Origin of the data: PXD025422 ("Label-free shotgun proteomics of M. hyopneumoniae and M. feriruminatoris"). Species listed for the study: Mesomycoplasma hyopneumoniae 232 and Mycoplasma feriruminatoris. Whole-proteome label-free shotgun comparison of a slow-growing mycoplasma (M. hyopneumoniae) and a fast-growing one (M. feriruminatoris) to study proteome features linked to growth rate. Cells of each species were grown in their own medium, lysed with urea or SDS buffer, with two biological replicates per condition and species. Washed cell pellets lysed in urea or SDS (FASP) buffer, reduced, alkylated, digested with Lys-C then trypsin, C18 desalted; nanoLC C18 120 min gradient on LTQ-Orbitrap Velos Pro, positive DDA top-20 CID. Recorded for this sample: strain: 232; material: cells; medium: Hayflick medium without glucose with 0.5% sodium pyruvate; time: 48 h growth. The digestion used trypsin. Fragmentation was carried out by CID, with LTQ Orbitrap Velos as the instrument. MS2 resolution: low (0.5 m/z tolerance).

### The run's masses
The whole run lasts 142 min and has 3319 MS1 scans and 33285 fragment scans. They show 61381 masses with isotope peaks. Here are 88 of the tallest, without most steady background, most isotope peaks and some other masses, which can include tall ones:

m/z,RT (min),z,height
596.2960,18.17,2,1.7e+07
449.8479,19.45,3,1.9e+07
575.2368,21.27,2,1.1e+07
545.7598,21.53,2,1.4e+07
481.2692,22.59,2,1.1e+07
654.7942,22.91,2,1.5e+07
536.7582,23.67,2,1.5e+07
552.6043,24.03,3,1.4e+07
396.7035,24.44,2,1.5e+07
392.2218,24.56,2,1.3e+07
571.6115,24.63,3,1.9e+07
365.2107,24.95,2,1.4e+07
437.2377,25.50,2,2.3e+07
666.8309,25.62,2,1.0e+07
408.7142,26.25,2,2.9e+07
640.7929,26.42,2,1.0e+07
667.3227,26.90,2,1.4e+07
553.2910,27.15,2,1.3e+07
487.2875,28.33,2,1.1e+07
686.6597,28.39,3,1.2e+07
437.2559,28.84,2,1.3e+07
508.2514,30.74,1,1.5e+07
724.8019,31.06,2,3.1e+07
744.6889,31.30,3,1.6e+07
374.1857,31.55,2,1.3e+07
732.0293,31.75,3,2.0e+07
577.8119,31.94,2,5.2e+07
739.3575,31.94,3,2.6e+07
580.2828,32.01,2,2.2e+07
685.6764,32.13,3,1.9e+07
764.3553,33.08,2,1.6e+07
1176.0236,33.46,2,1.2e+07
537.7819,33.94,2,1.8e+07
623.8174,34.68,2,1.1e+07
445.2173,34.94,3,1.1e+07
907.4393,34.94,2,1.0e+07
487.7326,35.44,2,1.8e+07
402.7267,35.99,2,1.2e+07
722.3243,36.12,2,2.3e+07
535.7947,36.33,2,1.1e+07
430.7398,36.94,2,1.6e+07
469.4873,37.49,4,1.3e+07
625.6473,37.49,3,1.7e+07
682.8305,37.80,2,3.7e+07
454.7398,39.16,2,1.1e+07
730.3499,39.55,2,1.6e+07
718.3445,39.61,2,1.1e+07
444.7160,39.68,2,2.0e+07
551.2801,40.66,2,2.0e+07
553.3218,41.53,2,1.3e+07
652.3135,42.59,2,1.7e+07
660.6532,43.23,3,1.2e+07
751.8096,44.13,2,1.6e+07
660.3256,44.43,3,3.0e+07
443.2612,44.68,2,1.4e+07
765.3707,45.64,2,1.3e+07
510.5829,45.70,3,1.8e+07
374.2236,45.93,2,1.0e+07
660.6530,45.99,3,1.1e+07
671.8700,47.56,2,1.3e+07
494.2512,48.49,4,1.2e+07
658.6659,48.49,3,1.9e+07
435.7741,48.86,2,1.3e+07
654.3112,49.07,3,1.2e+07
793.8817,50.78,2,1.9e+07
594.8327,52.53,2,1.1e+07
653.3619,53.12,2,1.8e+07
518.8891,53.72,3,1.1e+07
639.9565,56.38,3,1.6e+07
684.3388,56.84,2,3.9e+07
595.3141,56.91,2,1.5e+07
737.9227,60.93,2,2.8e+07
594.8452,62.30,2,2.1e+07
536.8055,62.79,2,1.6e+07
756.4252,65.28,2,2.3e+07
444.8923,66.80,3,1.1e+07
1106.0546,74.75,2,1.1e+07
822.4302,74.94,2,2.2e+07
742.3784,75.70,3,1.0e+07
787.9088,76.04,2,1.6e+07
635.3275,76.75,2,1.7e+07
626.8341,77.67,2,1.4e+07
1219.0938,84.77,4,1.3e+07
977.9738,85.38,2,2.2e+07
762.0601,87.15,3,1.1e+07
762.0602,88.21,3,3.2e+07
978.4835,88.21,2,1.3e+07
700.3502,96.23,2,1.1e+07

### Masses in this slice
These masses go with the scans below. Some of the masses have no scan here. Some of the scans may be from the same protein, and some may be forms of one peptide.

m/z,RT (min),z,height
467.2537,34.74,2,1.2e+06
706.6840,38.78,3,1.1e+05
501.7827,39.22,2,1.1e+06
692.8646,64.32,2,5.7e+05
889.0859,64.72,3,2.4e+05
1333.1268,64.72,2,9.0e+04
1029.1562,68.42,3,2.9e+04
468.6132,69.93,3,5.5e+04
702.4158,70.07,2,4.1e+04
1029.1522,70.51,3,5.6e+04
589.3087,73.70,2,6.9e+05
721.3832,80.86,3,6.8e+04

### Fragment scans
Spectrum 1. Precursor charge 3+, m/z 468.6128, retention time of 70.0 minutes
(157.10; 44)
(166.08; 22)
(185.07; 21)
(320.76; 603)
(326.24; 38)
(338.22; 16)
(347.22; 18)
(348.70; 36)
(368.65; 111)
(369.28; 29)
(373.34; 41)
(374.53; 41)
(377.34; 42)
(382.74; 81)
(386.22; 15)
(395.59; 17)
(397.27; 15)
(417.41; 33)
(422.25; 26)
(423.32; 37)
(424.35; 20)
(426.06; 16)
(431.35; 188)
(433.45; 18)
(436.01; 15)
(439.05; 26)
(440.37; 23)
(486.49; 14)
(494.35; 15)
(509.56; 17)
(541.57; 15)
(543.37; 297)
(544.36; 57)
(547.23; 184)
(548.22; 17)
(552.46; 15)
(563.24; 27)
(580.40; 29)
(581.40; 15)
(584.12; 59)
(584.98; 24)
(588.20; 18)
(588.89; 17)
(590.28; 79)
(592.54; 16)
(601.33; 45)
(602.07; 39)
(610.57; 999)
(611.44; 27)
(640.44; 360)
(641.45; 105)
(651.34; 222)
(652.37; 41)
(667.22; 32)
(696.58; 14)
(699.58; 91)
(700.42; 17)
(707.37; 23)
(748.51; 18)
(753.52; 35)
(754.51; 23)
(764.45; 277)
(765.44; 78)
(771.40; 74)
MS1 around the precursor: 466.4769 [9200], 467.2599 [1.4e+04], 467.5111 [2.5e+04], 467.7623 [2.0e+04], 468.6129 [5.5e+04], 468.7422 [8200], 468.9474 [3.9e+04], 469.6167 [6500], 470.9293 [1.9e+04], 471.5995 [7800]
Assignment: AISHLELPPVSIK
Estimated probability: 0.99
Assignments:
(157.10; 44) (a(2))
(166.08; 22) (unassigned)
(185.07; 21) (b(2))
(320.76; 603) (y(6)^2)
(326.24; 38) (b(6)^2)
(338.22; 16) (unassigned)
(347.22; 18) (unassigned)
(348.70; 36) (unassigned)
(368.65; 111) (y(7)-H2O^2 or y(7)-NH3^2)
(369.28; 29) (unassigned)
(373.34; 41) (unassigned)
(374.53; 41) (unassigned)
(377.34; 42) (y(7)^2)
(382.74; 81) (b(7)^2)
(386.22; 15) (unassigned)
(395.59; 17) (unassigned)
(397.27; 15) (unassigned)
(417.41; 33) (unassigned)
(422.25; 26) (unassigned)
(423.32; 37) (unassigned)
(424.35; 20) (unassigned)
(426.06; 16) (unassigned)
(431.35; 188) (b(8)^2)
(433.45; 18) (unassigned)
(436.01; 15) (unassigned)
(439.05; 26) (unassigned)
(440.37; 23) (unassigned)
(486.49; 14) (unassigned)
(494.35; 15) (unassigned)
(509.56; 17) (unassigned)
(541.57; 15) (unassigned)
(543.37; 297) (y(5))
(544.36; 57) (y(5) M+1)
(547.23; 184) (unassigned)
(548.22; 17) (unassigned)
(552.46; 15) (unassigned)
(563.24; 27) (unassigned)
(580.40; 29) (unassigned)
(581.40; 15) (unassigned)
(584.12; 59) (unassigned)
(584.98; 24) (unassigned)
(588.20; 18) (unassigned)
(588.89; 17) (unassigned)
(590.28; 79) (unassigned)
(592.54; 16) (unassigned)
(601.33; 45) (unassigned)
(602.07; 39) (unassigned)
(610.57; 999) (y(11)^2)
(611.44; 27) (unassigned)
(640.44; 360) (y(6))
(641.45; 105) (y(6) M+1)
(651.34; 222) (b(6))
(652.37; 41) (b(6) M+1)
(667.22; 32) (unassigned)
(696.58; 14) (unassigned)
(699.58; 91) (unassigned)
(700.42; 17) (unassigned)
(707.37; 23) (unassigned)
(748.51; 18) (unassigned)
(753.52; 35) (y(7))
(754.51; 23) (unassigned)
(764.45; 277) (b(7))
(765.44; 78) (b(7) M+1)
(771.40; 74) (unassigned)

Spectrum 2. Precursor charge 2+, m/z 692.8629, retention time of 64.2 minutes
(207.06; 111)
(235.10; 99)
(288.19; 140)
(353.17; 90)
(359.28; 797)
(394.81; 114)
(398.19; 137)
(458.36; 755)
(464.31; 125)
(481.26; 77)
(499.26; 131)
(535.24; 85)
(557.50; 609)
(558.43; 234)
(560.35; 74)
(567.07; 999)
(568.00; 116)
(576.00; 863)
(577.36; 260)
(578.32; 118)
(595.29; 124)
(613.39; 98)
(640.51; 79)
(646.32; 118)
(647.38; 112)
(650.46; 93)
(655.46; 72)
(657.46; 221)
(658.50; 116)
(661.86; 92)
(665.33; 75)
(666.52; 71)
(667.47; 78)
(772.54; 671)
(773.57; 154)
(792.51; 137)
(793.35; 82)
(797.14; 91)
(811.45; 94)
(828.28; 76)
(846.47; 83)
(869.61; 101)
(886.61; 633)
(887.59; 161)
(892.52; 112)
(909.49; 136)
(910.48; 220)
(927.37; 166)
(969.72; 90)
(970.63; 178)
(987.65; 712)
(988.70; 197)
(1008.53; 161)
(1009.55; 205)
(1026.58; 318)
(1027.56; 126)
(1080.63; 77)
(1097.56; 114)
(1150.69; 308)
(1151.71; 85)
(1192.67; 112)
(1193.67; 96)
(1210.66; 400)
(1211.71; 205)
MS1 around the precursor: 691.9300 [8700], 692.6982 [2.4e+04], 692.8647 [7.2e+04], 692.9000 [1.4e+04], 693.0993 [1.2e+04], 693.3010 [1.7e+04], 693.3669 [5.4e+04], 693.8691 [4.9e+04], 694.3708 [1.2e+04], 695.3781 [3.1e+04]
Assignment: SFYTNSQVVAIR
Estimated probability: 0.99
Assignments:
(207.06; 111) (unassigned)
(235.10; 99) (b(2))
(288.19; 140) (y(2))
(353.17; 90) (unassigned)
(359.28; 797) (y(3))
(394.81; 114) (unassigned)
(398.19; 137) (b(3))
(458.36; 755) (y(4))
(464.31; 125) (unassigned)
(481.26; 77) (b(4)-H2O)
(499.26; 131) (b(4))
(535.24; 85) (unassigned)
(557.50; 609) (y(5))
(558.43; 234) (y(5) M+1)
(560.35; 74) (unassigned)
(567.07; 999) (unassigned)
(568.00; 116) (unassigned)
(576.00; 863) (y(10)^2)
(577.36; 260) (unassigned)
(578.32; 118) (unassigned)
(595.29; 124) (b(5)-H2O)
(613.39; 98) (b(5))
(640.51; 79) (y(11)-H2O^2)
(646.32; 118) (unassigned)
(647.38; 112) (unassigned)
(650.46; 93) (unassigned)
(655.46; 72) (unassigned)
(657.46; 221) (unassigned)
(658.50; 116) (unassigned)
(661.86; 92) (unassigned)
(665.33; 75) (unassigned)
(666.52; 71) (unassigned)
(667.47; 78) (y(6)-H2O)
(772.54; 671) (y(7))
(773.57; 154) (y(7) M+1)
(792.51; 137) (unassigned)
(793.35; 82) (unassigned)
(797.14; 91) (unassigned)
(811.45; 94) (b(7)-NH3)
(828.28; 76) (b(7))
(846.47; 83) (unassigned)
(869.61; 101) (unassigned)
(886.61; 633) (y(8))
(887.59; 161) (y(8) M+1)
(892.52; 112) (unassigned)
(909.49; 136) (b(8)-H2O)
(910.48; 220) (b(8)-NH3)
(927.37; 166) (b(8))
(969.72; 90) (unassigned)
(970.63; 178) (y(9)-NH3)
(987.65; 712) (y(9))
(988.70; 197) (y(9) M+1)
(1008.53; 161) (b(9)-H2O)
(1009.55; 205) (b(9)-NH3)
(1026.58; 318) (b(9))
(1027.56; 126) (b(9) M+1)
(1080.63; 77) (b(10)-NH3)
(1097.56; 114) (b(10))
(1150.69; 308) (y(10))
(1151.71; 85) (y(10) M+1)
(1192.67; 112) (b(11)-H2O)
(1193.67; 96) (unassigned)
(1210.66; 400) (b(11))
(1211.71; 205) (b(11) M+1)

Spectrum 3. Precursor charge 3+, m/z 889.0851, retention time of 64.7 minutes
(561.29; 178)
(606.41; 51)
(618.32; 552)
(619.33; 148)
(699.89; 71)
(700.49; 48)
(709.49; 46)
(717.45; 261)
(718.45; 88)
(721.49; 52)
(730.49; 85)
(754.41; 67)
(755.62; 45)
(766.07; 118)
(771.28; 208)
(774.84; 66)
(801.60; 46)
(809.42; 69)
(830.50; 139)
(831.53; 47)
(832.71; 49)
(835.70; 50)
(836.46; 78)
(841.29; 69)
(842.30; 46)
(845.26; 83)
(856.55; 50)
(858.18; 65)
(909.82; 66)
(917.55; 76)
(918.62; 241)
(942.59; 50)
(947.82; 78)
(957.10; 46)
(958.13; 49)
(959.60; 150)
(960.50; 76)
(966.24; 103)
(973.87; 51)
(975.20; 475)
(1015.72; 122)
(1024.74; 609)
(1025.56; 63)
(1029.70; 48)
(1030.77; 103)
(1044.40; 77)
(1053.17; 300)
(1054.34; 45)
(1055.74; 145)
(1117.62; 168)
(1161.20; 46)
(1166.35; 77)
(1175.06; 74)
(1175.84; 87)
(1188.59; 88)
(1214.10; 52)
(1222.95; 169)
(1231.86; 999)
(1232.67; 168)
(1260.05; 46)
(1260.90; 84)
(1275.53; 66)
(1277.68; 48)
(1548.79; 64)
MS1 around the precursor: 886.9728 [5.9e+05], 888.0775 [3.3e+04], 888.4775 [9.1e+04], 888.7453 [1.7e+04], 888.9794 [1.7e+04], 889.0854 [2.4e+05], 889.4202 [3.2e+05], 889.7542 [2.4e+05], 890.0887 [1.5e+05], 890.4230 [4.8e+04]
Assignment: LENSQQASSNSETTASAEIVGDEIGK
Estimated probability: 0.90
Assignments:
(561.29; 178) (y(5))
(606.41; 51) (unassigned)
(618.32; 552) (y(6))
(619.33; 148) (y(6) M+1)
(699.89; 71) (unassigned)
(700.49; 48) (unassigned)
(709.49; 46) (unassigned)
(717.45; 261) (y(7))
(718.45; 88) (y(7) M+1)
(721.49; 52) (unassigned)
(730.49; 85) (b(14)-H2O^2)
(754.41; 67) (b(7)-NH3)
(755.62; 45) (unassigned)
(766.07; 118) (b(15)-H2O^2)
(771.28; 208) (b(7))
(774.84; 66) (b(15)^2)
(801.60; 46) (unassigned)
(809.42; 69) (b(16)-H2O^2)
(830.50; 139) (y(8))
(831.53; 47) (y(8) M+1)
(832.71; 49) (unassigned)
(835.70; 50) (unassigned)
(836.46; 78) (unassigned)
(841.29; 69) (unassigned)
(842.30; 46) (unassigned)
(845.26; 83) (unassigned)
(856.55; 50) (unassigned)
(858.18; 65) (unassigned)
(909.82; 66) (unassigned)
(917.55; 76) (unassigned)
(918.62; 241) (b(18)^2)
(942.59; 50) (y(9)-NH3)
(947.82; 78) (unassigned)
(957.10; 46) (unassigned)
(958.13; 49) (unassigned)
(959.60; 150) (y(9))
(960.50; 76) (y(9) M+1)
(966.24; 103) (b(19)-H2O^2)
(973.87; 51) (unassigned)
(975.20; 475) (b(19)^2)
(1015.72; 122) (b(20)-H2O^2)
(1024.74; 609) (b(20)^2)
(1025.56; 63) (unassigned)
(1029.70; 48) (unassigned)
(1030.77; 103) (y(10))
(1044.40; 77) (unassigned)
(1053.17; 300) (b(21)^2)
(1054.34; 45) (unassigned)
(1055.74; 145) (unassigned)
(1117.62; 168) (y(11))
(1161.20; 46) (unassigned)
(1166.35; 77) (unassigned)
(1175.06; 74) (b(23)^2)
(1175.84; 87) (unassigned)
(1188.59; 88) (y(12))
(1214.10; 52) (unassigned)
(1222.95; 169) (unassigned)
(1231.86; 999) (b(24)^2)
(1232.67; 168) (unassigned)
(1260.05; 46) (b(25)^2)
(1260.90; 84) (unassigned)
(1275.53; 66) (b(12))
(1277.68; 48) (unassigned)
(1548.79; 64) (b(15))

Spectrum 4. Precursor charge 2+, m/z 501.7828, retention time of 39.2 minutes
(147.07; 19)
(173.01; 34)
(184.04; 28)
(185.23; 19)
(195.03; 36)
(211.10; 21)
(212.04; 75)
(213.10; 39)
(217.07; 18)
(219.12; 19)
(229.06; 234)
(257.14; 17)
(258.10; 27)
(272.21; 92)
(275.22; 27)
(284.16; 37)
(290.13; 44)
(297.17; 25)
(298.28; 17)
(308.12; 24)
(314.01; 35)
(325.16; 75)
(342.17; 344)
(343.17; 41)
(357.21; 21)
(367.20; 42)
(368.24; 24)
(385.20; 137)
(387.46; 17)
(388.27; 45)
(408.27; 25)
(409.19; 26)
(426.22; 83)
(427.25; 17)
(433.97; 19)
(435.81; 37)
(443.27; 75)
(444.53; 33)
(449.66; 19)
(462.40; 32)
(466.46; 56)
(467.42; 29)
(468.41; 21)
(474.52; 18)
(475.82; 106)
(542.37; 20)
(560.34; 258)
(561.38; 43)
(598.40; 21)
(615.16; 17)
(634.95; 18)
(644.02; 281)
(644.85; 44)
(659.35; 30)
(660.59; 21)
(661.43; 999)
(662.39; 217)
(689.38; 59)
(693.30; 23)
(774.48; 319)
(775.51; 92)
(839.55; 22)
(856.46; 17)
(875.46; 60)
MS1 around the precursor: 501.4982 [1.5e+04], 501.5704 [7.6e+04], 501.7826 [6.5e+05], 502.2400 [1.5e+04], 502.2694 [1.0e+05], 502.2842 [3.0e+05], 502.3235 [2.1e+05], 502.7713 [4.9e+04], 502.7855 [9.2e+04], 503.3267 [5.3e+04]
Assignment: NNITATLQK
Estimated probability: 0.99
Assignments:
(147.07; 19) (unassigned)
(173.01; 34) (unassigned)
(184.04; 28) (unassigned)
(185.23; 19) (unassigned)
(195.03; 36) (unassigned)
(211.10; 21) (b(2)-H2O)
(212.04; 75) (b(2)-NH3)
(213.10; 39) (unassigned)
(217.07; 18) (unassigned)
(219.12; 19) (unassigned)
(229.06; 234) (b(2))
(257.14; 17) (unassigned)
(258.10; 27) (unassigned)
(272.21; 92) (unassigned)
(275.22; 27) (y(2))
(284.16; 37) (unassigned)
(290.13; 44) (unassigned)
(297.17; 25) (unassigned)
(298.28; 17) (unassigned)
(308.12; 24) (unassigned)
(314.01; 35) (unassigned)
(325.16; 75) (b(3)-NH3)
(342.17; 344) (b(3))
(343.17; 41) (unassigned)
(357.21; 21) (unassigned)
(367.20; 42) (unassigned)
(368.24; 24) (unassigned)
(385.20; 137) (unassigned)
(387.46; 17) (unassigned)
(388.27; 45) (y(3))
(408.27; 25) (unassigned)
(409.19; 26) (unassigned)
(426.22; 83) (b(4)-NH3)
(427.25; 17) (b(4)-NH3 M+1)
(433.97; 19) (unassigned)
(435.81; 37) (unassigned)
(443.27; 75) (b(4))
(444.53; 33) (unassigned)
(449.66; 19) (unassigned)
(462.40; 32) (unassigned)
(466.46; 56) (unassigned)
(467.42; 29) (unassigned)
(468.41; 21) (unassigned)
(474.52; 18) (unassigned)
(475.82; 106) (unassigned)
(542.37; 20) (unassigned)
(560.34; 258) (y(5))
(561.38; 43) (y(5) M+1)
(598.40; 21) (unassigned)
(615.16; 17) (unassigned)
(634.95; 18) (unassigned)
(644.02; 281) (unassigned)
(644.85; 44) (unassigned)
(659.35; 30) (unassigned)
(660.59; 21) (unassigned)
(661.43; 999) (y(6))
(662.39; 217) (y(6) M+1)
(689.38; 59) (unassigned)
(693.30; 23) (unassigned)
(774.48; 319) (y(7))
(775.51; 92) (y(7) M+1)
(839.55; 22) (unassigned)
(856.46; 17) (b(8))
(875.46; 60) (unassigned)

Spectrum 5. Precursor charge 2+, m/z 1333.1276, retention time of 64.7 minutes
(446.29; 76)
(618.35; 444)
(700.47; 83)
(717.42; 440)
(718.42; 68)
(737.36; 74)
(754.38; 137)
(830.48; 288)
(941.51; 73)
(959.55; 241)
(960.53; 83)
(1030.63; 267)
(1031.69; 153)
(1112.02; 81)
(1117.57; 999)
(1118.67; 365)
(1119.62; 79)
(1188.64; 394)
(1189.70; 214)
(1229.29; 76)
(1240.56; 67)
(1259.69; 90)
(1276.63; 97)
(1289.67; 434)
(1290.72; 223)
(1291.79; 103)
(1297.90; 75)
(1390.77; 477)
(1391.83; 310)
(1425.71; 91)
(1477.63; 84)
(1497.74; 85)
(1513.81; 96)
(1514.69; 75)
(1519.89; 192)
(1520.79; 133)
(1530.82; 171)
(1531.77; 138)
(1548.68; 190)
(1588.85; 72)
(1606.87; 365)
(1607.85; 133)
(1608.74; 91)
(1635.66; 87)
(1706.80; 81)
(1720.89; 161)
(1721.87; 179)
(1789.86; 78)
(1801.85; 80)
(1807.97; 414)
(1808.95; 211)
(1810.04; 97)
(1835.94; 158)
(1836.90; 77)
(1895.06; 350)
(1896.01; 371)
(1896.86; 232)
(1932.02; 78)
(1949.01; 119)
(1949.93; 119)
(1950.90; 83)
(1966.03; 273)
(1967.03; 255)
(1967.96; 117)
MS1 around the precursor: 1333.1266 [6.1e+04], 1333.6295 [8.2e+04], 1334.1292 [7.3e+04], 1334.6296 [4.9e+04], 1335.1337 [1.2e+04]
Same neutral mass as scan 3, in a different charge state and at about the same time. Recurring here: that scan's b(15), y(6), y(7), y(8), y(9), y(10), y(11) and y(12).
Assignment: LENSQQASSNSETTASAEIVGDEIGK
Estimated probability: 0.99
Assignments:
(446.29; 76) (y(4))
(618.35; 444) (y(6))
(700.47; 83) (b(6))
(717.42; 440) (y(7))
(718.42; 68) (y(7) M+1)
(737.36; 74) (unassigned)
(754.38; 137) (b(7)-NH3)
(830.48; 288) (y(8))
(941.51; 73) (y(9)-H2O)
(959.55; 241) (y(9))
(960.53; 83) (y(9) M+1)
(1030.63; 267) (y(10))
(1031.69; 153) (y(10) M+1)
(1112.02; 81) (unassigned)
(1117.57; 999) (y(11))
(1118.67; 365) (y(11) M+1)
(1119.62; 79) (unassigned)
(1188.64; 394) (y(12))
(1189.70; 214) (y(12) M+1)
(1229.29; 76) (unassigned)
(1240.56; 67) (unassigned)
(1259.69; 90) (unassigned)
(1276.63; 97) (y(25)^2)
(1289.67; 434) (y(13))
(1290.72; 223) (y(13) M+1)
(1291.79; 103) (unassigned)
(1297.90; 75) (unassigned)
(1390.77; 477) (y(14))
(1391.83; 310) (y(14) M+1)
(1425.71; 91) (unassigned)
(1477.63; 84) (b(14))
(1497.74; 85) (unassigned)
(1513.81; 96) (unassigned)
(1514.69; 75) (unassigned)
(1519.89; 192) (y(15))
(1520.79; 133) (y(15) M+1)
(1530.82; 171) (unassigned)
(1531.77; 138) (unassigned)
(1548.68; 190) (b(15))
(1588.85; 72) (y(16)-H2O)
(1606.87; 365) (y(16))
(1607.85; 133) (y(16) M+1)
(1608.74; 91) (unassigned)
(1635.66; 87) (b(16))
(1706.80; 81) (b(17))
(1720.89; 161) (y(17))
(1721.87; 179) (y(17) M+1)
(1789.86; 78) (y(18)-H2O)
(1801.85; 80) (unassigned)
(1807.97; 414) (y(18))
(1808.95; 211) (y(18) M+1)
(1810.04; 97) (unassigned)
(1835.94; 158) (b(18))
(1836.90; 77) (b(18) M+1)
(1895.06; 350) (y(19))
(1896.01; 371) (y(19) M+1)
(1896.86; 232) (unassigned)
(1932.02; 78) (b(19)-NH3)
(1949.01; 119) (b(19))
(1949.93; 119) (b(19) M+1)
(1950.90; 83) (unassigned)
(1966.03; 273) (y(20))
(1967.03; 255) (y(20) M+1)
(1967.96; 117) (unassigned)

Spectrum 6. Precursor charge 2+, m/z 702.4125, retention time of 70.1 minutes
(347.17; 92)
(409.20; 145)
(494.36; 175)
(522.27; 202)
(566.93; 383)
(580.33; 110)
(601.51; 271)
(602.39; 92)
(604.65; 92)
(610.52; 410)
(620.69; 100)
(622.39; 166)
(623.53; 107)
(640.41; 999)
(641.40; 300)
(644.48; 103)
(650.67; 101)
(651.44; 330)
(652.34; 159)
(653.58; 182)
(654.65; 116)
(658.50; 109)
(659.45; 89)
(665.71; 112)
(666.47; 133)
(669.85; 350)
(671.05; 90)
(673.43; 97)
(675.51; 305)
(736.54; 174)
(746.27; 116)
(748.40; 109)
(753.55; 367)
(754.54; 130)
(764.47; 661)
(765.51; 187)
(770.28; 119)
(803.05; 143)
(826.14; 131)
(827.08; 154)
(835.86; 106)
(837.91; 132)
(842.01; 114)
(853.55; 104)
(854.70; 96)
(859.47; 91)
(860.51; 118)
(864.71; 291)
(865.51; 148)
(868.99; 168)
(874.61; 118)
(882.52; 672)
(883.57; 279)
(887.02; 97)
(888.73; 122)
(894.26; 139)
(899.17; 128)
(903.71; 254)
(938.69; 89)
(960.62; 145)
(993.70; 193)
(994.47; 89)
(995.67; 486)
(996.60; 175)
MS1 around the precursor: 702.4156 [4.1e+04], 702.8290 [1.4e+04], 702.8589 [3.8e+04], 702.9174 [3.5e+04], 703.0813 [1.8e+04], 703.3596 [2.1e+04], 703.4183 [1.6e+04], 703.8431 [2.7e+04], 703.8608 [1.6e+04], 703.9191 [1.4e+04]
The same neutral mass as scan 1, at another charge and at about the same time. The peaks in common include that scan's b(6), b(7), y(6), y(7) and y(11)^2.
Assignment: AISHLELPPVSIK
Estimated probability: 0.90
Assignments:
(347.17; 92) (y(3))
(409.20; 145) (b(4))
(494.36; 175) (a(5))
(522.27; 202) (b(5))
(566.93; 383) (y(10)^2)
(580.33; 110) (unassigned)
(601.51; 271) (unassigned)
(602.39; 92) (unassigned)
(604.65; 92) (unassigned)
(610.52; 410) (y(11)^2)
(620.69; 100) (unassigned)
(622.39; 166) (y(6)-H2O)
(623.53; 107) (unassigned)
(640.41; 999) (y(6))
(641.40; 300) (y(6) M+1)
(644.48; 103) (unassigned)
(650.67; 101) (unassigned)
(651.44; 330) (b(6))
(652.34; 159) (b(6) M+1)
(653.58; 182) (unassigned)
(654.65; 116) (unassigned)
(658.50; 109) (unassigned)
(659.45; 89) (unassigned)
(665.71; 112) (unassigned)
(666.47; 133) (unassigned)
(669.85; 350) (unassigned)
(671.05; 90) (unassigned)
(673.43; 97) (unassigned)
(675.51; 305) (unassigned)
(736.54; 174) (unassigned)
(746.27; 116) (unassigned)
(748.40; 109) (unassigned)
(753.55; 367) (y(7))
(754.54; 130) (y(7) M+1)
(764.47; 661) (b(7))
(765.51; 187) (b(7) M+1)
(770.28; 119) (unassigned)
(803.05; 143) (unassigned)
(826.14; 131) (unassigned)
(827.08; 154) (unassigned)
(835.86; 106) (unassigned)
(837.91; 132) (unassigned)
(842.01; 114) (unassigned)
(853.55; 104) (unassigned)
(854.70; 96) (unassigned)
(859.47; 91) (unassigned)
(860.51; 118) (unassigned)
(864.71; 291) (unassigned)
(865.51; 148) (unassigned)
(868.99; 168) (unassigned)
(874.61; 118) (unassigned)
(882.52; 672) (y(8))
(883.57; 279) (y(8) M+1)
(887.02; 97) (unassigned)
(888.73; 122) (unassigned)
(894.26; 139) (unassigned)
(899.17; 128) (unassigned)
(903.71; 254) (unassigned)
(938.69; 89) (unassigned)
(960.62; 145) (unassigned)
(993.70; 193) (unassigned)
(994.47; 89) (unassigned)
(995.67; 486) (y(9))
(996.60; 175) (y(9) M+1)

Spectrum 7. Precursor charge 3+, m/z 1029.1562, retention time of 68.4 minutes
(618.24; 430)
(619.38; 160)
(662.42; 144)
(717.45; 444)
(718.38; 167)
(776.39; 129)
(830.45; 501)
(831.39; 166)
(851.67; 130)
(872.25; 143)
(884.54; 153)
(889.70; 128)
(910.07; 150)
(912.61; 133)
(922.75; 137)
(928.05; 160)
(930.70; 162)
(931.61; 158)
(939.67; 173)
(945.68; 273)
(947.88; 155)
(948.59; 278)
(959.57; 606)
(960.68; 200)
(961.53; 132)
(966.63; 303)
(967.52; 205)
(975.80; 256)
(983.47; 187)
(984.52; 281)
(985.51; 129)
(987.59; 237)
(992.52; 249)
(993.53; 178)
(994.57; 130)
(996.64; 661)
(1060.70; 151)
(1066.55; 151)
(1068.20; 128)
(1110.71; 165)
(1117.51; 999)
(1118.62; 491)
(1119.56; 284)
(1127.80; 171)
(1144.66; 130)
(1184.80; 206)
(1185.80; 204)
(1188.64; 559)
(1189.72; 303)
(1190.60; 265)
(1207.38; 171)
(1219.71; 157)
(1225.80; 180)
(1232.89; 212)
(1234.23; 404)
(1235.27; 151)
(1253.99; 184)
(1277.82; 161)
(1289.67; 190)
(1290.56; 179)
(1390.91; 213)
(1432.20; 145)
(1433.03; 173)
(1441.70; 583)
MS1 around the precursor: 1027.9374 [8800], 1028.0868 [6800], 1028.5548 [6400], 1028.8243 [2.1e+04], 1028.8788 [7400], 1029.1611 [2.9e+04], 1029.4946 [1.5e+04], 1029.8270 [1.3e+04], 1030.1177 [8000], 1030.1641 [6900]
Assignment: GSFKLENSQQASSNSETTASAEIVGDEIGK picked at isotope +1
Estimated probability: 0.80
Alternatives: GSFKLENSQQASSN[Deamidated]SETTASAEIVGDEIGK (confidence 0.05)
Either deamidation, or the instrument picked a heavier isotope.
Assignments (best match):
(618.24; 430) (y(6))
(619.38; 160) (y(6) M+1)
(662.42; 144) (b(6))
(717.45; 444) (y(7))
(718.38; 167) (y(7) M+1)
(776.39; 129) (b(7))
(830.45; 501) (y(8))
(831.39; 166) (y(8) M+1)
(851.67; 130) (unassigned)
(872.25; 143) (unassigned)
(884.54; 153) (unassigned)
(889.70; 128) (unassigned)
(910.07; 150) (unassigned)
(912.61; 133) (unassigned)
(922.75; 137) (unassigned)
(928.05; 160) (unassigned)
(930.70; 162) (unassigned)
(931.61; 158) (unassigned)
(939.67; 173) (unassigned)
(945.68; 273) (unassigned)
(947.88; 155) (y(19)^2)
(948.59; 278) (unassigned)
(959.57; 606) (y(9))
(960.68; 200) (y(9) M+1)
(961.53; 132) (unassigned)
(966.63; 303) (unassigned)
(967.52; 205) (unassigned)
(975.80; 256) (unassigned)
(983.47; 187) (y(20)^2)
(984.52; 281) (b(19)^2)
(985.51; 129) (unassigned)
(987.59; 237) (unassigned)
(992.52; 249) (unassigned)
(993.53; 178) (unassigned)
(994.57; 130) (unassigned)
(996.64; 661) (unassigned)
(1060.70; 151) (unassigned)
(1066.55; 151) (unassigned)
(1068.20; 128) (unassigned)
(1110.71; 165) (unassigned)
(1117.51; 999) (y(11))
(1118.62; 491) (y(11) M+1)
(1119.56; 284) (unassigned)
(1127.80; 171) (unassigned)
(1144.66; 130) (unassigned)
(1184.80; 206) (b(23)^2)
(1185.80; 204) (unassigned)
(1188.64; 559) (y(12))
(1189.72; 303) (y(12) M+1)
(1190.60; 265) (unassigned)
(1207.38; 171) (unassigned)
(1219.71; 157) (unassigned)
(1225.80; 180) (unassigned)
(1232.89; 212) (unassigned)
(1234.23; 404) (b(24)^2)
(1235.27; 151) (unassigned)
(1253.99; 184) (unassigned)
(1277.82; 161) (unassigned)
(1289.67; 190) (y(13))
(1290.56; 179) (y(13) M+1)
(1390.91; 213) (unassigned)
(1432.20; 145) (b(28)-H2O^2)
(1433.03; 173) (unassigned)
(1441.70; 583) (unassigned)

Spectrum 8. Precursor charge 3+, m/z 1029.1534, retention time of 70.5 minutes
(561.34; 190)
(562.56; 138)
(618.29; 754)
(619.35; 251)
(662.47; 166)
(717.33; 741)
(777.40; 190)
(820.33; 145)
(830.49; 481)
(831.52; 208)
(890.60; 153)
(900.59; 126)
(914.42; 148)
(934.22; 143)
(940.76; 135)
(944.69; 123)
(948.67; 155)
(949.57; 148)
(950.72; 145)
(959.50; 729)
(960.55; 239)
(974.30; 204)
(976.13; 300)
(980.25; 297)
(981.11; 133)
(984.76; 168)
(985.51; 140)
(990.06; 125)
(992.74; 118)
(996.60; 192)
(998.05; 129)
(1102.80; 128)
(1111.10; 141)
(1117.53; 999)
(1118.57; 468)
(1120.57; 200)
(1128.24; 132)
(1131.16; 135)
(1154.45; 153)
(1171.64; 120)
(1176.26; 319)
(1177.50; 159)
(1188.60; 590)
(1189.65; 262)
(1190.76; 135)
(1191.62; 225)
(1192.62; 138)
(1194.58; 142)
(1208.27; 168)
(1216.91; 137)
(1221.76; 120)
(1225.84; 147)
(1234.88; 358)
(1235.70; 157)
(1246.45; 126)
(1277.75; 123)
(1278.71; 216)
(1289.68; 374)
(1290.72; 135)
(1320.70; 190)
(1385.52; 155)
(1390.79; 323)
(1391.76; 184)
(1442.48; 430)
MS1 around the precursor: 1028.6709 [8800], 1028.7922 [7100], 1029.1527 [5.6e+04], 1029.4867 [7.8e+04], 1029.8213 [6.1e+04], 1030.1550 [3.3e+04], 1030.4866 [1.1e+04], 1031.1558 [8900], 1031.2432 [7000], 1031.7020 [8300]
Against scan 5, this peptide measures about 420.20 Da heavier. Recurring here: that scan's y(6), y(7), y(8), y(9), y(11), y(12), y(13) and y(14). Moved by the same mass: that scan's b(6) to 1120.57 (b(10) here).
Assignment: GSFKLEN[Deamidated]SQQASSNSETTASAEIVGDEIGK
Estimated probability: 0.75
Alternatives: GSFKLENSQ[Deamidated]QASSNSETTASAEIVGDEIGK (confidence 0.10)
The doubt is over which residue is modified.
Assignments (best match):
(561.34; 190) (y(5))
(562.56; 138) (unassigned)
(618.29; 754) (y(6))
(619.35; 251) (y(6) M+1)
(662.47; 166) (b(6))
(717.33; 741) (y(7))
(777.40; 190) (b(7))
(820.33; 145) (unassigned)
(830.49; 481) (y(8))
(831.52; 208) (y(8) M+1)
(890.60; 153) (unassigned)
(900.59; 126) (unassigned)
(914.42; 148) (unassigned)
(934.22; 143) (unassigned)
(940.76; 135) (unassigned)
(944.69; 123) (unassigned)
(948.67; 155) (unassigned)
(949.57; 148) (unassigned)
(950.72; 145) (unassigned)
(959.50; 729) (y(9))
(960.55; 239) (y(9) M+1)
(974.30; 204) (unassigned)
(976.13; 300) (b(19)-H2O^2)
(980.25; 297) (unassigned)
(981.11; 133) (unassigned)
(984.76; 168) (unassigned)
(985.51; 140) (unassigned)
(990.06; 125) (unassigned)
(992.74; 118) (unassigned)
(996.60; 192) (unassigned)
(998.05; 129) (unassigned)
(1102.80; 128) (unassigned)
(1111.10; 141) (unassigned)
(1117.53; 999) (y(11))
(1118.57; 468) (y(11) M+1)
(1120.57; 200) (b(10))
(1128.24; 132) (unassigned)
(1131.16; 135) (unassigned)
(1154.45; 153) (unassigned)
(1171.64; 120) (y(12)-NH3)
(1176.26; 319) (b(23)-H2O^2)
(1177.50; 159) (unassigned)
(1188.60; 590) (y(12))
(1189.65; 262) (y(12) M+1)
(1190.76; 135) (unassigned)
(1191.62; 225) (b(11))
(1192.62; 138) (b(11) M+1)
(1194.58; 142) (unassigned)
(1208.27; 168) (unassigned)
(1216.91; 137) (unassigned)
(1221.76; 120) (unassigned)
(1225.84; 147) (unassigned)
(1234.88; 358) (b(24)^2)
(1235.70; 157) (unassigned)
(1246.45; 126) (unassigned)
(1277.75; 123) (unassigned)
(1278.71; 216) (b(12))
(1289.68; 374) (y(13))
(1290.72; 135) (y(13) M+1)
(1320.70; 190) (b(26)^2)
(1385.52; 155) (unassigned)
(1390.79; 323) (y(14))
(1391.76; 184) (y(14) M+1)
(1442.48; 430) (unassigned)

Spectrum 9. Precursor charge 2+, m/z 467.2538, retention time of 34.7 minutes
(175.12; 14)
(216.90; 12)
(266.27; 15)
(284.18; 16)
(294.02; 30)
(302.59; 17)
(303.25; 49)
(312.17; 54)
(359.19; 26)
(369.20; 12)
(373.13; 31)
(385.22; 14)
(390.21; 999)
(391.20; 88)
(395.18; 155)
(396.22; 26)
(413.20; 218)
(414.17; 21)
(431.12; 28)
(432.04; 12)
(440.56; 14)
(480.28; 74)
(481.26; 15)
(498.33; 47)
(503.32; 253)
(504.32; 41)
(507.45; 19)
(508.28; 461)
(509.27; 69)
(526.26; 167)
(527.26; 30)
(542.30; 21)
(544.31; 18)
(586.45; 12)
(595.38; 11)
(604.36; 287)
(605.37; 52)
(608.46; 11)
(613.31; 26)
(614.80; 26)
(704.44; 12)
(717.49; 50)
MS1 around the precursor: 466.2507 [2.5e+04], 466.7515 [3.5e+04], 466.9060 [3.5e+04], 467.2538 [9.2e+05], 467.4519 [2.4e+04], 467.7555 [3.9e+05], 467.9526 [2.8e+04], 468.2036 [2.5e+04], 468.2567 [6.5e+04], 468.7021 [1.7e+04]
Assignment: ESITISQR
Estimated probability: 0.99
Assignments:
(175.12; 14) (y(1))
(216.90; 12) (unassigned)
(266.27; 15) (unassigned)
(284.18; 16) (unassigned)
(294.02; 30) (unassigned)
(302.59; 17) (unassigned)
(303.25; 49) (y(2))
(312.17; 54) (b(3)-H2O)
(359.19; 26) (y(6)^2)
(369.20; 12) (unassigned)
(373.13; 31) (y(3)-NH3)
(385.22; 14) (unassigned)
(390.21; 999) (y(3))
(391.20; 88) (y(3) M+1)
(395.18; 155) (unassigned)
(396.22; 26) (unassigned)
(413.20; 218) (b(4)-H2O)
(414.17; 21) (b(4)-H2O M+1)
(431.12; 28) (b(4))
(432.04; 12) (unassigned)
(440.56; 14) (unassigned)
(480.28; 74) (unassigned)
(481.26; 15) (unassigned)
(498.33; 47) (unassigned)
(503.32; 253) (y(4))
(504.32; 41) (y(4) M+1)
(507.45; 19) (unassigned)
(508.28; 461) (unassigned)
(509.27; 69) (unassigned)
(526.26; 167) (b(5)-H2O)
(527.26; 30) (b(5)-H2O M+1)
(542.30; 21) (unassigned)
(544.31; 18) (b(5))
(586.45; 12) (unassigned)
(595.38; 11) (unassigned)
(604.36; 287) (y(5))
(605.37; 52) (y(5) M+1)
(608.46; 11) (unassigned)
(613.31; 26) (b(6)-H2O)
(614.80; 26) (unassigned)
(704.44; 12) (unassigned)
(717.49; 50) (y(6))

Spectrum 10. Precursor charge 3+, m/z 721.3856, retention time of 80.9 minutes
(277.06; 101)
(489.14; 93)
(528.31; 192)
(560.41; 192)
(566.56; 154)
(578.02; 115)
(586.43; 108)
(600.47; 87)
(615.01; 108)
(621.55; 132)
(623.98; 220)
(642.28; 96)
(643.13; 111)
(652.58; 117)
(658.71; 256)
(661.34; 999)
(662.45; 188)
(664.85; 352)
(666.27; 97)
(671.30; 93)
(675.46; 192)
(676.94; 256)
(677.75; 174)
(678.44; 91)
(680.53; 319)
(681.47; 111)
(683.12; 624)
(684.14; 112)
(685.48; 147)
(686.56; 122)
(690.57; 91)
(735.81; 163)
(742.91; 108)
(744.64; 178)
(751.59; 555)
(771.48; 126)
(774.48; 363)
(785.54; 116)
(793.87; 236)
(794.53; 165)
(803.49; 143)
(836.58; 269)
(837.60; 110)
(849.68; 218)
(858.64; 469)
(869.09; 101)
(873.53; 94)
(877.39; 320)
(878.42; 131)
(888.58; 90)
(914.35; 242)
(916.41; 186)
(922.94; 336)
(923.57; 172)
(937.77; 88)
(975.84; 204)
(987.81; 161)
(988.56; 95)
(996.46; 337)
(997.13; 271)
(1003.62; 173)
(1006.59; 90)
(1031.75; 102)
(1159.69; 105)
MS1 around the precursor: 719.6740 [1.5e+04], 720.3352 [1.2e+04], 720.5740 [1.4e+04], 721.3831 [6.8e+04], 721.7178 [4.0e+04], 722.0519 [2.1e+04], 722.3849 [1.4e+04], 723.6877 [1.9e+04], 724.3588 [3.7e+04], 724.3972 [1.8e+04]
Compared with scan 4, this peptide measures about 1159.58 Da heavier. Shared peaks include scan 4's y(5), y(6) and y(7).
Assignment: GLFEEVQIDKN[Deamidated]NITATLQK
Estimated probability: 0.80
Alternatives: GLFEEVQIDKNN[Deamidated]ITATLQK (confidence 0.15)
The doubt is over which residue is modified.
Assignments (best match):
(277.06; 101) (unassigned)
(489.14; 93) (y(4))
(528.31; 192) (unassigned)
(560.41; 192) (y(5))
(566.56; 154) (y(10)^2)
(578.02; 115) (unassigned)
(586.43; 108) (unassigned)
(600.47; 87) (unassigned)
(615.01; 108) (unassigned)
(621.55; 132) (unassigned)
(623.98; 220) (y(11)^2)
(642.28; 96) (unassigned)
(643.13; 111) (unassigned)
(652.58; 117) (unassigned)
(658.71; 256) (unassigned)
(661.34; 999) (y(6))
(662.45; 188) (y(6) M+1)
(664.85; 352) (y(17)^3)
(666.27; 97) (unassigned)
(671.30; 93) (unassigned)
(675.46; 192) (b(6))
(676.94; 256) (unassigned)
(677.75; 174) (unassigned)
(678.44; 91) (unassigned)
(680.53; 319) (y(12)^2)
(681.47; 111) (unassigned)
(683.12; 624) (unassigned)
(684.14; 112) (unassigned)
(685.48; 147) (unassigned)
(686.56; 122) (unassigned)
(690.57; 91) (unassigned)
(735.81; 163) (unassigned)
(742.91; 108) (unassigned)
(744.64; 178) (y(13)^2)
(751.59; 555) (b(13)^2)
(771.48; 126) (unassigned)
(774.48; 363) (y(7))
(785.54; 116) (unassigned)
(793.87; 236) (y(14)^2)
(794.53; 165) (unassigned)
(803.49; 143) (b(7))
(836.58; 269) (unassigned)
(837.60; 110) (unassigned)
(849.68; 218) (unassigned)
(858.64; 469) (y(15)^2)
(869.09; 101) (unassigned)
(873.53; 94) (unassigned)
(877.39; 320) (unassigned)
(878.42; 131) (unassigned)
(888.58; 90) (y(8))
(914.35; 242) (unassigned)
(916.41; 186) (b(8))
(922.94; 336) (y(16)^2)
(923.57; 172) (unassigned)
(937.77; 88) (unassigned)
(975.84; 204) (unassigned)
(987.81; 161) (unassigned)
(988.56; 95) (unassigned)
(996.46; 337) (y(17)^2)
(997.13; 271) (unassigned)
(1003.62; 173) (y(9))
(1006.59; 90) (unassigned)
(1031.75; 102) (unassigned)
(1159.69; 105) (b(10))

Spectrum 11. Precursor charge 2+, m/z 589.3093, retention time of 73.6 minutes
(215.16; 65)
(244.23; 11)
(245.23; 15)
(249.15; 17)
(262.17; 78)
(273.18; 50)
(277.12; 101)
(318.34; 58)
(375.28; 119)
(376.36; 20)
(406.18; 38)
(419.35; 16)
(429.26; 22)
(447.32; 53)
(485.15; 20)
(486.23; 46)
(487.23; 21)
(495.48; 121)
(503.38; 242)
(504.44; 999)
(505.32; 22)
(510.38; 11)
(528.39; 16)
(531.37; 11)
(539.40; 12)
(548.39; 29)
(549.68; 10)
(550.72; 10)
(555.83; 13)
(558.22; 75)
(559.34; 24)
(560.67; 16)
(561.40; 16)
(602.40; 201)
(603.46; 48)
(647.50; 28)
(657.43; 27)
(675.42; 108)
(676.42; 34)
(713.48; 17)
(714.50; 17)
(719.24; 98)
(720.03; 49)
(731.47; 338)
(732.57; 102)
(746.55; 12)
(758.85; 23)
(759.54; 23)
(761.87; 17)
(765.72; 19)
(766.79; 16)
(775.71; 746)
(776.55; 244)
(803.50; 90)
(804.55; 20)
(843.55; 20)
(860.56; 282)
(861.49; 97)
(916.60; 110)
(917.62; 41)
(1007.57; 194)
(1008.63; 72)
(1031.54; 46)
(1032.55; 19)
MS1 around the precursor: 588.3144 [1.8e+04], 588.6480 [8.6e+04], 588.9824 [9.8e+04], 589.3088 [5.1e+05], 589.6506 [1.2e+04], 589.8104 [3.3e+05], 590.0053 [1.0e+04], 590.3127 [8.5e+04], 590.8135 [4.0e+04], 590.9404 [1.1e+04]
Assignment: GLFEEVQIDK
Estimated probability: 0.99
Assignments:
(215.16; 65) (unassigned)
(244.23; 11) (unassigned)
(245.23; 15) (unassigned)
(249.15; 17) (unassigned)
(262.17; 78) (y(2))
(273.18; 50) (unassigned)
(277.12; 101) (unassigned)
(318.34; 58) (b(3))
(375.28; 119) (y(3))
(376.36; 20) (y(3) M+1)
(406.18; 38) (unassigned)
(419.35; 16) (unassigned)
(429.26; 22) (b(4)-H2O)
(447.32; 53) (b(4))
(485.15; 20) (unassigned)
(486.23; 46) (unassigned)
(487.23; 21) (unassigned)
(495.48; 121) (y(8)-H2O^2)
(503.38; 242) (y(4))
(504.44; 999) (y(8)^2)
(505.32; 22) (unassigned)
(510.38; 11) (unassigned)
(528.39; 16) (unassigned)
(531.37; 11) (unassigned)
(539.40; 12) (unassigned)
(548.39; 29) (a(5))
(549.68; 10) (unassigned)
(550.72; 10) (unassigned)
(555.83; 13) (unassigned)
(558.22; 75) (unassigned)
(559.34; 24) (unassigned)
(560.67; 16) (unassigned)
(561.40; 16) (unassigned)
(602.40; 201) (y(5))
(603.46; 48) (y(5) M+1)
(647.50; 28) (a(6))
(657.43; 27) (b(6)-H2O)
(675.42; 108) (b(6))
(676.42; 34) (b(6) M+1)
(713.48; 17) (unassigned)
(714.50; 17) (unassigned)
(719.24; 98) (unassigned)
(720.03; 49) (unassigned)
(731.47; 338) (y(6))
(732.57; 102) (y(6) M+1)
(746.55; 12) (unassigned)
(758.85; 23) (unassigned)
(759.54; 23) (unassigned)
(761.87; 17) (unassigned)
(765.72; 19) (unassigned)
(766.79; 16) (unassigned)
(775.71; 746) (unassigned)
(776.55; 244) (unassigned)
(803.50; 90) (b(7))
(804.55; 20) (b(7) M+1)
(843.55; 20) (y(7)-NH3)
(860.56; 282) (y(7))
(861.49; 97) (y(7) M+1)
(916.60; 110) (b(8))
(917.62; 41) (b(8) M+1)
(1007.57; 194) (y(8))
(1008.63; 72) (y(8) M+1)
(1031.54; 46) (b(9))
(1032.55; 19) (b(9) M+1)

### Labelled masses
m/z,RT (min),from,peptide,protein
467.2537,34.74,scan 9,ESITISQR,mhp446
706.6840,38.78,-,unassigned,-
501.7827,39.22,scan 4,NNITATLQK,mhp446
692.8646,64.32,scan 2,SFYTNSQVVAIR,mhp446
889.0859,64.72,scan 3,LENSQQASSNSETTASAEIVGDEIGK,mhp446
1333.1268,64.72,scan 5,LENSQQASSNSETTASAEIVGDEIGK,mhp446
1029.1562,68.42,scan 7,GSFKLENSQQASSNSETTASAEIVGDEIGK picked at isotope +1 (uncertain),mhp446
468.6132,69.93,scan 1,AISHLELPPVSIK,mhp446
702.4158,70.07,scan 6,AISHLELPPVSIK,mhp446
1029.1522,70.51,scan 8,GSFKLEN[Deamidated]SQQASSNSETTASAEIVGDEIGK (site uncertain),mhp446
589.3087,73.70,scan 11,GLFEEVQIDK,mhp446
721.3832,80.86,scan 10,GLFEEVQIDKN[Deamidated]NITATLQK (site uncertain),mhp446

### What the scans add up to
- Scans 1, 2, 3, 4, 5, 6, 7, 8, 9, 10 and 11: 8 peptides of DUF1410 domain-containing protein (mhp446, Q600K9, Mesomycoplasma hyopneumoniae). These scans cover residues 2129-2147, 2185-2217 and 2246-2275 of its 3834 residues.